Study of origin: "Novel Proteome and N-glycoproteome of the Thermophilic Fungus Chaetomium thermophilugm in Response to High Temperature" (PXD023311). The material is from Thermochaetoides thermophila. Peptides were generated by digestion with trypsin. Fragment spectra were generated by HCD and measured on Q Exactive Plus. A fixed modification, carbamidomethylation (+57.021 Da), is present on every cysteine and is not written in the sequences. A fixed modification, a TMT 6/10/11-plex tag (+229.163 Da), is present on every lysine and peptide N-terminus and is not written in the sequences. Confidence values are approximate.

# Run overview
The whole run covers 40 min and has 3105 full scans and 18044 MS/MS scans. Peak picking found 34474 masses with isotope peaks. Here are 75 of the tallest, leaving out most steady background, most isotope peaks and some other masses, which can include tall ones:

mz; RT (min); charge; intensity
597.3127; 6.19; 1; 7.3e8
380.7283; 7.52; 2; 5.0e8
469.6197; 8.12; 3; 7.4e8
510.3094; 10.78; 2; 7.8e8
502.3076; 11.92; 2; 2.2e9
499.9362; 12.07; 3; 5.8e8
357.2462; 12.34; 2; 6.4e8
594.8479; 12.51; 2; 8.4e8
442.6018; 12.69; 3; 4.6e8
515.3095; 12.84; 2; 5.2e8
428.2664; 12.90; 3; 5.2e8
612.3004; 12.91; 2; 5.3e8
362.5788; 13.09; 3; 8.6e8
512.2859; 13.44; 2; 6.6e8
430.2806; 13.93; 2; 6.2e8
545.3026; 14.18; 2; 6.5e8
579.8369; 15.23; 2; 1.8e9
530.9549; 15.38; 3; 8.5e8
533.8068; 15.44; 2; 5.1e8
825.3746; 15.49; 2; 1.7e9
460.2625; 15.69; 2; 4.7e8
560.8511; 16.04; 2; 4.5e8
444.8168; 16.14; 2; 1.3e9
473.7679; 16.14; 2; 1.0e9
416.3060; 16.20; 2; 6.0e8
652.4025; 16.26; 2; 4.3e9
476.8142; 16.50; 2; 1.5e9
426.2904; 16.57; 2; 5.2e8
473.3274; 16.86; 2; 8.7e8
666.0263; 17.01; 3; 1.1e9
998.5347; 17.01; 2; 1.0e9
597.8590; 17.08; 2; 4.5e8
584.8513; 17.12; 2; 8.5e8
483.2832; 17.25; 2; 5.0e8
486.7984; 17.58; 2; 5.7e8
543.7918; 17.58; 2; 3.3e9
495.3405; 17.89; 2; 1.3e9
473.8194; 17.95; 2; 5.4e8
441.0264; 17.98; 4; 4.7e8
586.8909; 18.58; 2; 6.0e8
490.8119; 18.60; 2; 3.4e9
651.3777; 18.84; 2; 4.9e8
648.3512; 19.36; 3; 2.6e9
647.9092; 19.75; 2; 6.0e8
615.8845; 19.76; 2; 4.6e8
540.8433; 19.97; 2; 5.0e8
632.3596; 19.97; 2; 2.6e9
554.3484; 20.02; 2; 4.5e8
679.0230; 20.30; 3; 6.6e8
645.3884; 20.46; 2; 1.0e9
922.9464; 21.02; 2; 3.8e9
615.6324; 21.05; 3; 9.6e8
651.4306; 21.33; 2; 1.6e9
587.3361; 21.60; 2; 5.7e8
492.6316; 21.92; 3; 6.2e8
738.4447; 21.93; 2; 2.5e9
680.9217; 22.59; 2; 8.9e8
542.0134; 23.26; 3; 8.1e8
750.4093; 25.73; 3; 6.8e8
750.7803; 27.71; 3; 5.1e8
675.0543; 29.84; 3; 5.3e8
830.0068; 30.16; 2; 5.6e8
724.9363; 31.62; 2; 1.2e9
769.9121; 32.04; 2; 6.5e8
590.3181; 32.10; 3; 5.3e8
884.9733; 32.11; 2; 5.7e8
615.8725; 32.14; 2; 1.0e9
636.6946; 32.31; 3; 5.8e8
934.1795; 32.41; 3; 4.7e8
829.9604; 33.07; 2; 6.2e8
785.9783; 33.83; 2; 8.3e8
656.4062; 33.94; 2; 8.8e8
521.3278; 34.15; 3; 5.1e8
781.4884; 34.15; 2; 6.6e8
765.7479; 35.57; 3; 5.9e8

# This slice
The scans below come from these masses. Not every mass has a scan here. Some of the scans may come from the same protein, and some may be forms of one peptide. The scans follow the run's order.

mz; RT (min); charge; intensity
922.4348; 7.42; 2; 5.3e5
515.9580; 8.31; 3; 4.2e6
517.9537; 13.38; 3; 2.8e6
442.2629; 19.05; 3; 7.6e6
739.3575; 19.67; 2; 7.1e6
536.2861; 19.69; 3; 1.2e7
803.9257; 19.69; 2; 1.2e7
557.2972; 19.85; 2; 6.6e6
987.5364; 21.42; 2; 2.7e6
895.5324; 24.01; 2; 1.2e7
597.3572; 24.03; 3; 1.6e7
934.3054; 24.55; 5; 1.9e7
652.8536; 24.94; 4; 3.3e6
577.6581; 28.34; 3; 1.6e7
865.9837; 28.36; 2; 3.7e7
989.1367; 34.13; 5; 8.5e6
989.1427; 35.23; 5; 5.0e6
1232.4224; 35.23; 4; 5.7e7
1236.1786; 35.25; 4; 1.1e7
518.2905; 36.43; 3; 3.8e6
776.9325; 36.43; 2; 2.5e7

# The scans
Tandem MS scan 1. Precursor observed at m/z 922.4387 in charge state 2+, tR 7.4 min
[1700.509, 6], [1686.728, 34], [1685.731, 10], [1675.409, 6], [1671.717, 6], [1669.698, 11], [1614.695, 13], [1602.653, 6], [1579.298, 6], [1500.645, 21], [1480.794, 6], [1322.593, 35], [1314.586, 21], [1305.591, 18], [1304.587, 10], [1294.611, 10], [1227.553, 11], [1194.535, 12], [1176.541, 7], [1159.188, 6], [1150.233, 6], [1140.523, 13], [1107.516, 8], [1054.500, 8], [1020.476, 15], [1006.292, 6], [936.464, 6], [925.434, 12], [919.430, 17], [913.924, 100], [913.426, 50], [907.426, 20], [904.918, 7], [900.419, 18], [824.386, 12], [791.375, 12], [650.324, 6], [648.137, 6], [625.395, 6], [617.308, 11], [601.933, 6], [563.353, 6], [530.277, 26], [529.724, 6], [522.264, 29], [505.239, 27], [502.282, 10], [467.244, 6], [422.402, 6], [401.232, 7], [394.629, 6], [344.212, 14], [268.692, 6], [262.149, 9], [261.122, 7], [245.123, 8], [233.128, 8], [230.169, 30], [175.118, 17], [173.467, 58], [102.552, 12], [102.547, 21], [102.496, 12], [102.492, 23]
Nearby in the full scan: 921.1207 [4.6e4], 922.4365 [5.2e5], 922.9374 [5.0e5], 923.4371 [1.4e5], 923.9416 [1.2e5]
Best hit: NGESSSQTSSQPYSR [90%]
Ions assigned: 175.118 (y1), 230.169 (whole tag), 233.128 (int. PY-CO), 245.123 (y2-NH3), 261.122 (int. PY), 262.149 (y2), 344.212 (b1), 401.232 (b2), 502.282 (a3), 505.239 (y4-NH3), 522.264 (y4), 530.277 (b3), 617.308 (b4), 650.324 (y5), 791.375 (b6), 824.386 (y7), 907.426 (y8-H2O), 913.426 (precursor-H2O 2+), 913.924 (precursor-NH3 2+), 919.430 (b7), 925.434 (y8), 1020.476 (b8), 1107.516 (b9), 1140.523 (y10), 1194.535 (b10), 1227.553 (y11), 1294.611 (a11), 1304.587 (b11-H2O), 1314.586 (y12), 1322.593 (b11), 1500.645 (y14)

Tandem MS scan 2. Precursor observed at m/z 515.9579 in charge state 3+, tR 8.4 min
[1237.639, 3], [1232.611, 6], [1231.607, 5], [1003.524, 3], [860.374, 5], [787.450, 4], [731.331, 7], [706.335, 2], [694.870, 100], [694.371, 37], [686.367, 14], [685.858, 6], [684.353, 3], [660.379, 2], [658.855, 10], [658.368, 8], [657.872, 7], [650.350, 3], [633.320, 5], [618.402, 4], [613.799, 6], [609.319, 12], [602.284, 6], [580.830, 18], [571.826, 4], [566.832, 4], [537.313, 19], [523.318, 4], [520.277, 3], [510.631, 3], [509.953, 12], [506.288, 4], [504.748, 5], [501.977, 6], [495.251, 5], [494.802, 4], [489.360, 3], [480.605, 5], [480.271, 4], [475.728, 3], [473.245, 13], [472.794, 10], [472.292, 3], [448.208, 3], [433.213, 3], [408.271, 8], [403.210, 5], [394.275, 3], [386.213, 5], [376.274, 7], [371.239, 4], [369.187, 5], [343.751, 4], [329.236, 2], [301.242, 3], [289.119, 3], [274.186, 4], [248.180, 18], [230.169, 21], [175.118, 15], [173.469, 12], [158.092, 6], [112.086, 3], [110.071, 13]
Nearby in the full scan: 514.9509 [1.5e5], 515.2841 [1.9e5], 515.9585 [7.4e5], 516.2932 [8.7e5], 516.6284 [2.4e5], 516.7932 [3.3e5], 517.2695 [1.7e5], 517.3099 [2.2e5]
Best hit: VKEEESPGGR [99%]
Ions assigned: 112.086 (immonium R-NH3), 158.092 (y1-NH3), 175.118 (y1), 230.169 (whole tag), 301.242 (a1), 329.236 (b1), 343.751 (b2 2+), 369.187 (y4-NH3), 386.213 (y4), 408.271 (b3 2+), 472.794 (b4 2+), 473.245 (y5), 509.953 (precursor-H2O 3+), 537.313 (b5 2+), 571.826 (b6-H2O 2+), 580.830 (b6 2+), 602.284 (y6), 609.319 (y9 2+), 657.872 (b8 2+), 658.368 (b8 2+ M+1), 731.331 (y7), 860.374 (y8)

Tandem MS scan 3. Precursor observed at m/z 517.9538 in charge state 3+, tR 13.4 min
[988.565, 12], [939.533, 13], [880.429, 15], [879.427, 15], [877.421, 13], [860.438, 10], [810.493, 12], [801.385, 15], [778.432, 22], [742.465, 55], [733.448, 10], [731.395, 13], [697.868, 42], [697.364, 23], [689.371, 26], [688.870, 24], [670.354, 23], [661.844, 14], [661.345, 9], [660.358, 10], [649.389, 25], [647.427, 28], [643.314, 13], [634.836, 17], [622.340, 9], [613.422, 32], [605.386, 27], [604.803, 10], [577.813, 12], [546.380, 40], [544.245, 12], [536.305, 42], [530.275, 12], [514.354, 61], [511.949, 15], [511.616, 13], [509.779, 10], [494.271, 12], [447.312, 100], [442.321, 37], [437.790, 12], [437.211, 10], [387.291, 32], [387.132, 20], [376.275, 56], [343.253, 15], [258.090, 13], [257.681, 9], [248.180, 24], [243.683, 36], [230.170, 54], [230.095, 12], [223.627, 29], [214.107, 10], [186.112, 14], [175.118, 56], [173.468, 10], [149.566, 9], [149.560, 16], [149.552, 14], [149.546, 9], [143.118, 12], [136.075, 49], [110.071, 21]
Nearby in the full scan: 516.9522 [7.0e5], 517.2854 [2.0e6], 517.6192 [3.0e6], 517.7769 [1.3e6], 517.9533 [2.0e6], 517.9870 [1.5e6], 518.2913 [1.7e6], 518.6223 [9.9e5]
Best hit: IVYQSAVDRDR with an M+1 precursor [99%]
Ions assigned: 136.075 (immonium Y), 175.118 (y1), 223.627 (y3 2+), 230.170 (whole tag), 343.253 (b1), 442.321 (b2), 511.616 (precursor-H2O 3+), 511.949 (precursor-NH3 3+), 544.245 (y4-NH3), 604.803 (y10 2+), 605.386 (b3), 643.314 (y5-NH3), 688.870 (b10 2+), 689.371 (b10 2+ M+1), 733.448 (b4), 801.385 (y7-NH3)

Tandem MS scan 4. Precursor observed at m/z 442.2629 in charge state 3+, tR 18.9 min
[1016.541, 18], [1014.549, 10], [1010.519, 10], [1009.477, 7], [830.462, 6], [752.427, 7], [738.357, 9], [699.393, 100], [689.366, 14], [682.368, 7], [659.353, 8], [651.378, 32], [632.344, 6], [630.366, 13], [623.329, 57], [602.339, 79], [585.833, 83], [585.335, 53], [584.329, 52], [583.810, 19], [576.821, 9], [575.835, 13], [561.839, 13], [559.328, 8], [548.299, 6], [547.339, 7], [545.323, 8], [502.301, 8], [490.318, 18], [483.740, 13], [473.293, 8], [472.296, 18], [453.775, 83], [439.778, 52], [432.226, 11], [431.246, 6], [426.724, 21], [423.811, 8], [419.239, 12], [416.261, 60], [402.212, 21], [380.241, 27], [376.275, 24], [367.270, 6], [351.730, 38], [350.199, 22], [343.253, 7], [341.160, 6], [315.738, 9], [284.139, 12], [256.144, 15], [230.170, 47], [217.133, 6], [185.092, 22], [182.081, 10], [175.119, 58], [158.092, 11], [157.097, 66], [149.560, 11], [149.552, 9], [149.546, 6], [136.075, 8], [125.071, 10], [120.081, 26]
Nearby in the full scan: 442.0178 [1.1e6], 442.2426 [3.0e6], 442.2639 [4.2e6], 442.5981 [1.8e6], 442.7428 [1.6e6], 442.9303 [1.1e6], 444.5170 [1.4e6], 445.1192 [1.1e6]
Best hit: KDGFPFR [99%]
Ions assigned: 120.081 (immonium F), 158.092 (y1-NH3), 175.119 (y1), 230.170 (whole tag), 351.730 (b2 2+), 380.241 (b3 2+), 402.212 (y3-NH3), 419.239 (y3), 453.775 (b4 2+), 502.301 (b5 2+), 548.299 (y4-H2O), 575.835 (b6 2+), 623.329 (y5), 738.357 (y6)

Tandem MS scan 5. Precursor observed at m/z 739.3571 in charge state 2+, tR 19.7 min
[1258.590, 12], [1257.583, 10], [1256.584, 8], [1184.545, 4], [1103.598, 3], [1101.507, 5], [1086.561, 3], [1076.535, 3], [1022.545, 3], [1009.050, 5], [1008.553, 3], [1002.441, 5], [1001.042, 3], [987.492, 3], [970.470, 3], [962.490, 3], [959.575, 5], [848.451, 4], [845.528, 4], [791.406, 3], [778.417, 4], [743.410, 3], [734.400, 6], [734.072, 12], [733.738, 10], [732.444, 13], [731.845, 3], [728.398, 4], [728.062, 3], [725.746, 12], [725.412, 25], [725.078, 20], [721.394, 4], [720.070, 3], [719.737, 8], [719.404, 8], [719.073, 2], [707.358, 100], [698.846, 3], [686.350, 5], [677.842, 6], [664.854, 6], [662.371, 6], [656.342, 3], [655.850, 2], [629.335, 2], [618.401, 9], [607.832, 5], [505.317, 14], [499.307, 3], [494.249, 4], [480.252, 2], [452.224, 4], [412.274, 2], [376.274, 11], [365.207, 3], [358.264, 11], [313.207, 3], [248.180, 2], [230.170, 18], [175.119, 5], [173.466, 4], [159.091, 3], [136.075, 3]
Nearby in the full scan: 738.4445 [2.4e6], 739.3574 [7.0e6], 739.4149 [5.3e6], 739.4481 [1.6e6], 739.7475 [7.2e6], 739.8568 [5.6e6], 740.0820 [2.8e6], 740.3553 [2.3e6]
Best hit: M[Oxidation]VSYWNNYR [90%]
Ions assigned: 136.075 (immonium Y), 159.091 (immonium W), 175.119 (y1), 230.170 (whole tag), 412.274 (b2-CH4SO), 452.224 (y3), 499.307 (b3-CH4SO), 662.371 (b4-CH4SO), 707.358 (precursor-CH4SO 2+), 848.451 (b5-CH4SO), 962.490 (b6-CH4SO), 1002.441 (y7), 1076.535 (b7-CH4SO), 1101.507 (y8)

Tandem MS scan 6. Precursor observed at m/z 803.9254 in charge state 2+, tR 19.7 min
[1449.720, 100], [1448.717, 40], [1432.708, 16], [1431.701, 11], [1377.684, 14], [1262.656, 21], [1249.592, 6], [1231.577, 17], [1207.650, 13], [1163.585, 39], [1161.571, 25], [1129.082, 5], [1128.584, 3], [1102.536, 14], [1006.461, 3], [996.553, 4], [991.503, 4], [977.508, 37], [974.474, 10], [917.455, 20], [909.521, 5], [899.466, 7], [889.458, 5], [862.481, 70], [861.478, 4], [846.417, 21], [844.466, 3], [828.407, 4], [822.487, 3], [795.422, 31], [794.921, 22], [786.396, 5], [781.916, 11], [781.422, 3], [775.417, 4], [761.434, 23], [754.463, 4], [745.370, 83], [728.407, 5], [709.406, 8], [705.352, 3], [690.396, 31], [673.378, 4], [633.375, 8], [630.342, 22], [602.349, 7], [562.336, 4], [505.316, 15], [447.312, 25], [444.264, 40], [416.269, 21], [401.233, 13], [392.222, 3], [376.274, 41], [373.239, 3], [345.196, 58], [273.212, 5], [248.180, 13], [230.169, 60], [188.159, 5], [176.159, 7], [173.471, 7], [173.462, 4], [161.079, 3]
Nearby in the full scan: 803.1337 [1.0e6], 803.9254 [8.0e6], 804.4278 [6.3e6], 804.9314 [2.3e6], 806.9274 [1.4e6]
Best hit: DVWDTAGQEK [99%]
Ions assigned: 230.169 (whole tag), 345.196 (b1), 376.274 (y1), 416.269 (a2), 444.264 (b2), 505.316 (y2), 602.349 (a3), 630.342 (b3), 633.375 (y3), 690.396 (y4), 745.370 (b4), 761.434 (y5), 794.921 (precursor-H2O 2+), 795.422 (precursor-H2O 2+ M+1), 828.407 (b5-H2O), 844.466 (y6-H2O), 846.417 (b5), 862.481 (y6), 889.458 (a6), 917.455 (b6), 974.474 (b7), 977.508 (y7), 1102.536 (b8), 1163.585 (y8), 1231.577 (b9), 1262.656 (y9)

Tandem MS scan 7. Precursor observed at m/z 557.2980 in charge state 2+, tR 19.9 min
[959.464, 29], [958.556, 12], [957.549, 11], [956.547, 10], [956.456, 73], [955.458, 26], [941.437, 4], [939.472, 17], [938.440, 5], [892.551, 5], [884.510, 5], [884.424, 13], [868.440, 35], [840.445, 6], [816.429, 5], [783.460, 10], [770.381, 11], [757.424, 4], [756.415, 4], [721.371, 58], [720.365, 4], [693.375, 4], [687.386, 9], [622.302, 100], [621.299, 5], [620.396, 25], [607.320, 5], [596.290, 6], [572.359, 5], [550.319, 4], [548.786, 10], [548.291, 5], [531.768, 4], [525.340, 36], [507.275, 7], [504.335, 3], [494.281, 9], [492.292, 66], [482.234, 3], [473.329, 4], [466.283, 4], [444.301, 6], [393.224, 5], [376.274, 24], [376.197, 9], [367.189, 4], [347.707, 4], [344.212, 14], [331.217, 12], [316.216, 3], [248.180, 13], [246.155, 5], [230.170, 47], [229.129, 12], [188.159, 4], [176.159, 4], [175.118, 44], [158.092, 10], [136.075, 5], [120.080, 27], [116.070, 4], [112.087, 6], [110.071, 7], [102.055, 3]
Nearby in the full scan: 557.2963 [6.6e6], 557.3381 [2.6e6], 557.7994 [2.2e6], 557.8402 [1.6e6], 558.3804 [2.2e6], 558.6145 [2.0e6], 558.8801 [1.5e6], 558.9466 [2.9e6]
Best hit: NYDVFAR [99%]
Ions assigned: 112.087 (immonium R-NH3), 120.080 (immonium F), 136.075 (immonium Y), 158.092 (y1-NH3), 175.118 (y1), 229.129 (y2-NH3), 230.170 (whole tag), 246.155 (y2), 316.216 (a1), 344.212 (b1), 376.197 (y3-NH3), 393.224 (y3), 492.292 (y4), 507.275 (b2), 548.291 (precursor-H2O 2+), 548.786 (precursor-NH3 2+), 607.320 (y5), 622.302 (b3), 693.375 (a4), 721.371 (b4), 770.381 (y6), 840.445 (a5), 868.440 (b5), 939.472 (b6)

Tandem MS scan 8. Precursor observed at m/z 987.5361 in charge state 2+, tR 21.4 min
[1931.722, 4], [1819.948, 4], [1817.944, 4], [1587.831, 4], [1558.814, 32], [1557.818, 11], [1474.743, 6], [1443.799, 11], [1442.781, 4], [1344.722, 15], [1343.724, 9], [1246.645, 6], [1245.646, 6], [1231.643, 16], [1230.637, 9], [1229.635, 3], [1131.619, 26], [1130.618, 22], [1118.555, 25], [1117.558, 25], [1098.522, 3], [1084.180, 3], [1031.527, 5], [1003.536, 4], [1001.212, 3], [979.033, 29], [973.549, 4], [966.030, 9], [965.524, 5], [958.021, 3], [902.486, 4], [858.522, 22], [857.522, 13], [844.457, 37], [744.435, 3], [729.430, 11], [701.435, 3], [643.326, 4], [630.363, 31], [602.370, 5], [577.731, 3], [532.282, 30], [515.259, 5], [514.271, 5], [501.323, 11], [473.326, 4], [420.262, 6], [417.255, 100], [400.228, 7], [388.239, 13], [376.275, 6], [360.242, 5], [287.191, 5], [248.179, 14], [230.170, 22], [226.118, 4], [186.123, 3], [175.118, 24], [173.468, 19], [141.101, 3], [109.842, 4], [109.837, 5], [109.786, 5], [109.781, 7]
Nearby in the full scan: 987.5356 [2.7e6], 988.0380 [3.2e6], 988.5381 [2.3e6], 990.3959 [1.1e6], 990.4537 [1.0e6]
Best hit: unidentified

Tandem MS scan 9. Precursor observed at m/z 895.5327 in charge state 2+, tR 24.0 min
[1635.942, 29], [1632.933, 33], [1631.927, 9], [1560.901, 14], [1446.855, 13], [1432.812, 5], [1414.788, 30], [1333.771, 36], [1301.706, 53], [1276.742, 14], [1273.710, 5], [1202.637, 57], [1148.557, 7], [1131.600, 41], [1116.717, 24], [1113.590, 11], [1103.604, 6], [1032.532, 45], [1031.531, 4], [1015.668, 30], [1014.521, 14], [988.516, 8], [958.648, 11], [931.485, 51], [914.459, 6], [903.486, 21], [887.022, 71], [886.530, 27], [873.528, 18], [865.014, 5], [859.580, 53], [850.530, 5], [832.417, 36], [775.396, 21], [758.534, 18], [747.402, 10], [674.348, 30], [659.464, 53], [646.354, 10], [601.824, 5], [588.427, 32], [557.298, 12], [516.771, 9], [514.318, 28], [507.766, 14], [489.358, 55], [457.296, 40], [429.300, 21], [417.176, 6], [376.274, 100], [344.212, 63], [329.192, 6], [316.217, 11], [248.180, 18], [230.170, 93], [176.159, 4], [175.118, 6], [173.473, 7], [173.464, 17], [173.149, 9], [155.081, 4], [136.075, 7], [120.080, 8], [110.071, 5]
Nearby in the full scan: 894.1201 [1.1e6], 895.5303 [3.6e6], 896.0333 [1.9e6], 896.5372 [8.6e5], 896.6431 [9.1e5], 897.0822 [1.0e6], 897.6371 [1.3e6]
Best hit: NLGCTGVTVAVIK [99%]
Ions assigned: 230.170 (whole tag), 316.217 (a1), 344.212 (b1), 376.274 (y1), 429.300 (a2), 457.296 (b2), 489.358 (y2), 514.318 (b3), 588.427 (y3), 646.354 (a4), 659.464 (y4), 674.348 (b4), 747.402 (a5), 758.534 (y5), 775.396 (b5), 832.417 (b6), 859.580 (y6), 886.530 (precursor-H2O 2+), 887.022 (precursor-NH3 2+), 903.486 (a7), 914.459 (b7-NH3), 931.485 (b7), 958.648 (y7), 1014.521 (b8-H2O), 1015.668 (y8), 1032.532 (b8), 1103.604 (a9), 1113.590 (b9-H2O), 1116.717 (y9), 1131.600 (b9), 1202.637 (b10), 1273.710 (a11), 1276.742 (y10), 1301.706 (b11), 1333.771 (y11), 1414.788 (b12), 1446.855 (y12)

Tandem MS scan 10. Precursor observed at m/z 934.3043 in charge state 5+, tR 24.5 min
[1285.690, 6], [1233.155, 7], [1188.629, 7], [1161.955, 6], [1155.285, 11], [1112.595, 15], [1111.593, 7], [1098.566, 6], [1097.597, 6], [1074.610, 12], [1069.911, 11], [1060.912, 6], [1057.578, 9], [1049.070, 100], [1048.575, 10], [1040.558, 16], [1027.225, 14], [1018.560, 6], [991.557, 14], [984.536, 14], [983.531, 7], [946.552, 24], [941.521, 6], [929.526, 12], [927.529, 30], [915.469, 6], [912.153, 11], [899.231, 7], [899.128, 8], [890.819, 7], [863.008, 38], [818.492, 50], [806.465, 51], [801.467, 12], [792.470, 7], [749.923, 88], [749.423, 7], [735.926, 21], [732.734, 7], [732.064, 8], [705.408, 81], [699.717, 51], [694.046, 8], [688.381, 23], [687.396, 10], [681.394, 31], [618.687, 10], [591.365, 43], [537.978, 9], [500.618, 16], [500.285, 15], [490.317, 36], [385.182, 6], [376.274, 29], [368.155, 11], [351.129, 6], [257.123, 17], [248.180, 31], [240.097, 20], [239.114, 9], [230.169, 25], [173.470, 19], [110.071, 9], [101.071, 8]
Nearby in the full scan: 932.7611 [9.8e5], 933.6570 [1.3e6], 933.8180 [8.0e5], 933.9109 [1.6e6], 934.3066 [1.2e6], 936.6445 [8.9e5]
Best hit: not identified

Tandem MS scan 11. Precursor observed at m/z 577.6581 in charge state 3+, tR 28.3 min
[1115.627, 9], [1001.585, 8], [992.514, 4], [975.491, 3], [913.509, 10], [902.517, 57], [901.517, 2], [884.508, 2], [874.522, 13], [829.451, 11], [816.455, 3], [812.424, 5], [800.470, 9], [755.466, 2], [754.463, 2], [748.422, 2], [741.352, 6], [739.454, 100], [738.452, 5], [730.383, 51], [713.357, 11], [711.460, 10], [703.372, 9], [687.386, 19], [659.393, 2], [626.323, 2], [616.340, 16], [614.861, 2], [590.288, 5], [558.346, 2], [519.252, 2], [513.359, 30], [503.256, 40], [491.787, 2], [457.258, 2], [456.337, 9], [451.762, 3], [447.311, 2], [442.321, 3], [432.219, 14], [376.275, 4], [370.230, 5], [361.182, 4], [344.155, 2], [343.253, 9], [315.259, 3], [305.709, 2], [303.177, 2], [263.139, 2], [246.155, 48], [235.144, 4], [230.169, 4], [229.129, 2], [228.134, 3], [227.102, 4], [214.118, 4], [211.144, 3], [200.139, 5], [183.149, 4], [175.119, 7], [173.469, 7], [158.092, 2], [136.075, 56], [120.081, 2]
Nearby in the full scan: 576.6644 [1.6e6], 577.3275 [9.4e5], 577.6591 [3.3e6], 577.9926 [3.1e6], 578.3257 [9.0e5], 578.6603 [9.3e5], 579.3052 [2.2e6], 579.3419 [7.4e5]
Best hit: LLGPEYVNLAADAR [99%]
Ions assigned: 136.075 (immonium Y), 158.092 (y1-NH3), 175.119 (y1), 200.139 (int. NL-CO), 214.118 (int. VN), 227.102 (int. PE), 228.134 (int. NL), 229.129 (y2-NH3), 230.169 (whole tag), 235.144 (int. YV-CO), 246.155 (y2), 263.139 (int. YV), 315.259 (a1), 343.253 (b1), 344.155 (y3-NH3), 361.182 (y3), 432.219 (y4), 456.337 (b2), 503.256 (y5), 513.359 (b3), 616.340 (y6), 711.460 (a5), 713.357 (y7-NH3), 730.383 (y7), 739.454 (b5), 812.424 (y8-NH3), 829.451 (y8), 874.522 (a6), 884.508 (b6-H2O), 902.517 (b6), 975.491 (y9-NH3), 992.514 (y9), 1001.585 (b7), 1115.627 (b8)

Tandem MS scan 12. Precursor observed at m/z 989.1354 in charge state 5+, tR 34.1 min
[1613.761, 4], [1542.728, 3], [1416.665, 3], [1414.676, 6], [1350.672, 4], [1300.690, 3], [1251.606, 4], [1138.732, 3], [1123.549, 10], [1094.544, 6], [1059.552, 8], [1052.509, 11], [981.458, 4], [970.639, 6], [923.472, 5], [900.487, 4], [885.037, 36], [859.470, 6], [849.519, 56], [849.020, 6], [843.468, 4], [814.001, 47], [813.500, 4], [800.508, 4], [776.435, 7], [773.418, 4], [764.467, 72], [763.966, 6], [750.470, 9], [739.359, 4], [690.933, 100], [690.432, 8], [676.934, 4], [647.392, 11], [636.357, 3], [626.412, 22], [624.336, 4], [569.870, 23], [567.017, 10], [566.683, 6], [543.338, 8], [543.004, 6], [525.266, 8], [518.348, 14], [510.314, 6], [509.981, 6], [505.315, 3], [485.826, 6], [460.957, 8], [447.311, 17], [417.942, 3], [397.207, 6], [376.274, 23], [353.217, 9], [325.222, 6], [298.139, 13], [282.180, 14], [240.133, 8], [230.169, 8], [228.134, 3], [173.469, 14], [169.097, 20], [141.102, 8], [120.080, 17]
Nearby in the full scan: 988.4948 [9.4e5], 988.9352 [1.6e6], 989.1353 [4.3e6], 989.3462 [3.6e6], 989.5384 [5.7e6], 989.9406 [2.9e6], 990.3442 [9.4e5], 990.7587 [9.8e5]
Best hit: KLVGNPALEFVAAPALAPAEVQVDQN[Deamidated]LLAQYQAEM[Oxidation]EEAAK [35%]; else KLVGNPALEFVAAPALAPAEVQVDQNLLAQYQAEM[Oxidation]EEAAK with an M+1 precursor [35%]; else KLVGNPALEFVAAPALAPAEVQVDQ[Deamidated]NLLAQYQAEM[Oxidation]EEAAK [10%]; else KLVGNPALEFVAAPALAPAEVQ[Deamidated]VDQNLLAQYQAEM[Oxidation]EEAAK [10%]
Deamidation and a 13C precursor both add about 1 Da.
Ions assigned under the best match: 120.080 (immonium F), 141.102 (int. PA-CO), 169.097 (int. PA), 228.134 (int. VQ), 230.169 (whole tag), 240.133 (int. AAP), 282.180 (int. PAL), 298.139 (int. PAE), 353.217 (int. APAL), 376.274 (y1), 397.207 (int. PAEV), 447.311 (y2), 485.826 (b5 2+), 518.348 (y3), 525.266 (int. PAEVQ), 569.870 (b7 2+), 624.336 (int. PAEVQV), 626.412 (b8 2+), 647.392 (y4), 690.933 (b9 2+), 764.467 (b10 2+), 776.435 (y5), 814.001 (b11 2+), 849.519 (b12 2+), 859.470 (y6-CH4SO), 885.037 (b13 2+), 923.472 (y6), 970.639 (b5), 1052.509 (y7), 1059.552 (y8-CH4SO), 1123.549 (y8), 1138.732 (b7), 1251.606 (y9), 1350.672 (y10-CH4SO), 1414.676 (y10), 1542.728 (y11), 1613.761 (y12)

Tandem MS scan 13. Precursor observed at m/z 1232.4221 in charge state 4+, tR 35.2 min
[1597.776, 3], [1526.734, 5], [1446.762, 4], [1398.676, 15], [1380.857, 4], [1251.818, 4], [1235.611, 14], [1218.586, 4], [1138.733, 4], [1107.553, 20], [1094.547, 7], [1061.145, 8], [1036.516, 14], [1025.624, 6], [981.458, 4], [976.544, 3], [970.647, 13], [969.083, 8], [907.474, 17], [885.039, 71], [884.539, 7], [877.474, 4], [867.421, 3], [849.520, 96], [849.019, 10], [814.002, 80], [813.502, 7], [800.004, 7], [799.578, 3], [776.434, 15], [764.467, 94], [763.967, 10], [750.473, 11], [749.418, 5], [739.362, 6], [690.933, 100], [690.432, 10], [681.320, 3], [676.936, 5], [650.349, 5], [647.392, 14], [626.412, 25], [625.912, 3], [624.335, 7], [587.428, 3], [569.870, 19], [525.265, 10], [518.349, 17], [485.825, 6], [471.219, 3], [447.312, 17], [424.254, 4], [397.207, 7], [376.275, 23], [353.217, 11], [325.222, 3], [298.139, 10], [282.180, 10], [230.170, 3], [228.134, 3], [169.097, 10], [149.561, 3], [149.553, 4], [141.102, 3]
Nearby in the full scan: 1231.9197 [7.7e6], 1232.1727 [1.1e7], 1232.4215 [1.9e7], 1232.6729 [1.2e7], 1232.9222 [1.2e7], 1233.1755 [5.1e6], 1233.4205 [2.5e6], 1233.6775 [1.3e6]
Best hit: KLVGNPALEFVAAPALAPAEVQVDQNLLAQYQAEMEEAAK with an M+2 precursor [85%]; else KLVGNPALEFVAAPALAPAEVQVDQN[Deamidated]LLAQYQAEMEEAAK with an M+1 precursor [10%]
Deamidation and a 13C precursor both add about 1 Da.
Ions assigned under the best match: 141.102 (int. PA-CO), 169.097 (int. PA), 228.134 (int. VQ), 230.170 (whole tag), 282.180 (int. PAL), 298.139 (int. PAE), 353.217 (int. APAL), 376.275 (y1), 397.207 (int. PAEV), 447.312 (y2), 471.219 (int. QVDQ), 485.825 (b5 2+), 518.349 (y3), 525.265 (int. PAEVQ), 569.870 (b7 2+), 587.428 (b1), 624.335 (int. PAEVQV), 626.412 (b8 2+), 647.392 (y4), 690.933 (b9 2+), 764.467 (b10 2+), 776.434 (y5), 799.578 (b3), 814.002 (b11 2+), 849.520 (b12 2+), 885.039 (b13 2+), 907.474 (y6), 969.083 (b15 2+), 970.647 (b5), 1025.624 (b16 2+), 1036.516 (y7), 1061.145 (b17 2+), 1107.553 (y8), 1138.733 (b7), 1218.586 (y9-NH3), 1235.611 (y9), 1251.818 (b8), 1380.857 (b9), 1398.676 (y10), 1526.734 (y11), 1597.776 (y12)

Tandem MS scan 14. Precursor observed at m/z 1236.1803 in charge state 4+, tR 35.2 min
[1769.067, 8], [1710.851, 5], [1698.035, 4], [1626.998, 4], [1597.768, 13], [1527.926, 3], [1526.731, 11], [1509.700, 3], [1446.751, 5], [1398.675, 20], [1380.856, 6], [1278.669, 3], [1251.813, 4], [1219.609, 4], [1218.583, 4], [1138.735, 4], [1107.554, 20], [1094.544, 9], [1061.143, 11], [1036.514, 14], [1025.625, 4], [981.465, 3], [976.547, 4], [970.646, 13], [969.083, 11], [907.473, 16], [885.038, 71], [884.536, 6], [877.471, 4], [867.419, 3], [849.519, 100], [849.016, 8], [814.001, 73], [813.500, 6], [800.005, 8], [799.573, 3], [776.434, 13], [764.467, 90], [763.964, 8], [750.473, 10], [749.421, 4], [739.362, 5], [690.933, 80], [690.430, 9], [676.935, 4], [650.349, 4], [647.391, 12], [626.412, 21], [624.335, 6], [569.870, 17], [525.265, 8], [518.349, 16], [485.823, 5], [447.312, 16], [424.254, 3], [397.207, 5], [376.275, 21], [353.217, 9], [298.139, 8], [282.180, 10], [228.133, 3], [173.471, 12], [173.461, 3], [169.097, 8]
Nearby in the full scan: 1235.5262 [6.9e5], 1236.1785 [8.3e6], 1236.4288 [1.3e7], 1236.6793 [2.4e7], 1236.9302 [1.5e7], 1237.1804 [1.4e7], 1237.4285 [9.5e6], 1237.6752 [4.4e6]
Best hit: KLVGNPALEFVAAPALAP[Oxidation]AEVQVDQNLLAQYQAEMEEAAK with an M+1 precursor [90%]
Ions assigned: 169.097 (int. PA), 228.133 (int. VQ), 282.180 (int. PAL), 353.217 (int. APAL), 376.275 (y1), 447.312 (y2), 485.823 (b5 2+), 518.349 (y3), 569.870 (b7 2+), 626.412 (b8 2+), 647.391 (y4), 690.933 (b9 2+), 764.467 (b10 2+), 776.434 (y5), 799.573 (b3), 814.001 (b11 2+), 849.519 (b12 2+), 885.038 (b13 2+), 907.473 (y6), 969.083 (b15 2+), 970.646 (b5), 1025.625 (b16 2+), 1036.514 (y7), 1061.143 (b17 2+), 1107.554 (y8), 1138.735 (b7), 1218.583 (y9-NH3), 1251.813 (b8), 1380.856 (b9), 1398.675 (y10), 1509.700 (y11-NH3), 1526.731 (y11), 1527.926 (b10), 1597.768 (y12), 1626.998 (b11), 1698.035 (b12), 1710.851 (y13), 1769.067 (b13)

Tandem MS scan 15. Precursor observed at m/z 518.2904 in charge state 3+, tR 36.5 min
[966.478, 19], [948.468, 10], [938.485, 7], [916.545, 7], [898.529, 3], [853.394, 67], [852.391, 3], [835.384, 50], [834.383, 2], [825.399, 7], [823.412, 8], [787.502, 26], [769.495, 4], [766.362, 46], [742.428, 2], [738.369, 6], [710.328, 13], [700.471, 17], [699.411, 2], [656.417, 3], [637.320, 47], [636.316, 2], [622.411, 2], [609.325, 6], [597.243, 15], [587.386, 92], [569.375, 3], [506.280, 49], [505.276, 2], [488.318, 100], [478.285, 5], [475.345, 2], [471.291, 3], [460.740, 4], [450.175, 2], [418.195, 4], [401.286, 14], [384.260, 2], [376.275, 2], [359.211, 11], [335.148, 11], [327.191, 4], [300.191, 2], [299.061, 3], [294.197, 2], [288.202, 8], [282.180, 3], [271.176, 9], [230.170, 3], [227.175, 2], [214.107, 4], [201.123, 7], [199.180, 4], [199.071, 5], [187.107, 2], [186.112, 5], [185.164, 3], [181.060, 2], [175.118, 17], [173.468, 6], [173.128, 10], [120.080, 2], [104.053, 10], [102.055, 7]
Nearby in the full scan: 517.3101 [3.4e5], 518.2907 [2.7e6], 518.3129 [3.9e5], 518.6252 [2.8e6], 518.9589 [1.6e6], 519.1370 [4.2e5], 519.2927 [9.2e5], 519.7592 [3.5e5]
Best hit: EFMESLVSLLR [99%]
Ions assigned: 102.055 (immonium E), 104.053 (immonium M), 120.080 (immonium F), 173.128 (int. SL-CO), 175.118 (y1), 187.107 (int. VS), 199.180 (int. LL-CO), 201.123 (int. SL), 227.175 (int. LL), 230.170 (whole tag), 271.176 (y2-NH3), 282.180 (int. SLV-H2O), 288.202 (y2), 294.197 (y5 2+), 300.191 (int. SLV), 359.211 (b1), 384.260 (y3-NH3), 401.286 (y3), 471.291 (y4-NH3), 478.285 (a2), 488.318 (y4), 506.280 (b2), 569.375 (y5-H2O), 587.386 (y5), 609.325 (a3), 637.320 (b3), 700.471 (y6), 738.369 (a4), 766.362 (b4), 769.495 (y7-H2O), 787.502 (y7), 825.399 (a5), 835.384 (b5-H2O), 853.394 (b5), 898.529 (y8-H2O), 916.545 (y8), 938.485 (a6), 948.468 (b6-H2O), 966.478 (b6)

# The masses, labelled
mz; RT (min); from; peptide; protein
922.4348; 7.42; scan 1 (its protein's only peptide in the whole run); NGESSSQTSSQPYSR; BHLH domain-containing protein (G0S073) (rests on one peptide)
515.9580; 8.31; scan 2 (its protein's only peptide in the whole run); VKEEESPGGR; RNA polymerase II assembly factor Rtp1 C-terminal domain-containing protein (G0RZG7) (rests on one peptide)
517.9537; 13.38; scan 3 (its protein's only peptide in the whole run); IVYQSAVDRDR with an M+1 precursor; Thiamine biosynthetic bifunctional enzyme-like protein (G0S545) (rests on one peptide)
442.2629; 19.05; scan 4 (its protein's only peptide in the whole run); KDGFPFR; Putative bifunctional purine biosynthetic protein (G0SHI9) (rests on one peptide)
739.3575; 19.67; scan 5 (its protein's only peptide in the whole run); M[Oxidation]VSYWNNYR; Metalloprotease MEP1-like protein (G0SEK4) (rests on one peptide)
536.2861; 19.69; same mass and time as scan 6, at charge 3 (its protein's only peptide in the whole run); DVWDTAGQEK; GTP-binding nuclear protein (G0SBL1) (rests on one peptide)
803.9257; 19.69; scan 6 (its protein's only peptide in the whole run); DVWDTAGQEK; GTP-binding nuclear protein (G0SBL1) (rests on one peptide)
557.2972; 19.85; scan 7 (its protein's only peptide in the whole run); NYDVFAR; Sugar phosphate phosphatase (G0SH40) (rests on one peptide)
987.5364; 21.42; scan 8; no label; -
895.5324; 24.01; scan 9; NLGCTGVTVAVIK; phosphoserine transaminase (G0S7H2)
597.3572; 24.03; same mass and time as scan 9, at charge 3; NLGCTGVTVAVIK; phosphoserine transaminase (G0S7H2)
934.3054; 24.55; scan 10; no label; -
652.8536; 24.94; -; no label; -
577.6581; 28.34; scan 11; LLGPEYVNLAADAR; phosphoserine transaminase (G0S7H2)
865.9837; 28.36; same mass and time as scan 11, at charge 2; LLGPEYVNLAADAR; phosphoserine transaminase (G0S7H2)
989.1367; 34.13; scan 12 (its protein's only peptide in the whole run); KLVGNPALEFVAAPALAPAEVQVDQN[Deamidated]LLAQYQAEM[Oxidation]EEAAK (uncertain); GTP-binding nuclear protein (G0SBL1) (rests on one peptide)
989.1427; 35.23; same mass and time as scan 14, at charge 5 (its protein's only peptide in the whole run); KLVGNPALEFVAAPALAP[Oxidation]AEVQVDQNLLAQYQAEMEEAAK with an M+1 precursor; GTP-binding nuclear protein (G0SBL1) (rests on one peptide)
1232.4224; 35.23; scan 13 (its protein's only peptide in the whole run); KLVGNPALEFVAAPALAPAEVQVDQNLLAQYQAEMEEAAK with an M+2 precursor; GTP-binding nuclear protein (G0SBL1) (rests on one peptide)
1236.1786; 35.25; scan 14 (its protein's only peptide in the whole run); KLVGNPALEFVAAPALAP[Oxidation]AEVQVDQNLLAQYQAEMEEAAK with an M+1 precursor; GTP-binding nuclear protein (G0SBL1) (rests on one peptide)
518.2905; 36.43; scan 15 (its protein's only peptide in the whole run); EFMESLVSLLR; Vacuolar protein sorting-associated protein 27 (G0S926) (rests on one peptide)
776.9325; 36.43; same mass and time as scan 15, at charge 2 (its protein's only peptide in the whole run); EFMESLVSLLR; Vacuolar protein sorting-associated protein 27 (G0S926) (rests on one peptide)

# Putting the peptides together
- Scans 6, 12, 13 and 14: 2 peptides of GTP-binding nuclear protein (CTHT_0053970, G0SBL1, Chaetomium thermophilum). These scans cover residues 62-71 and 167-206 of its 216 residues.
- Scans 9 and 11: 2 peptides of phosphoserine transaminase (CTHT_0028130, G0S7H2, Chaetomium thermophilum). These scans cover residues 149-162 and 246-258 of its 427 residues.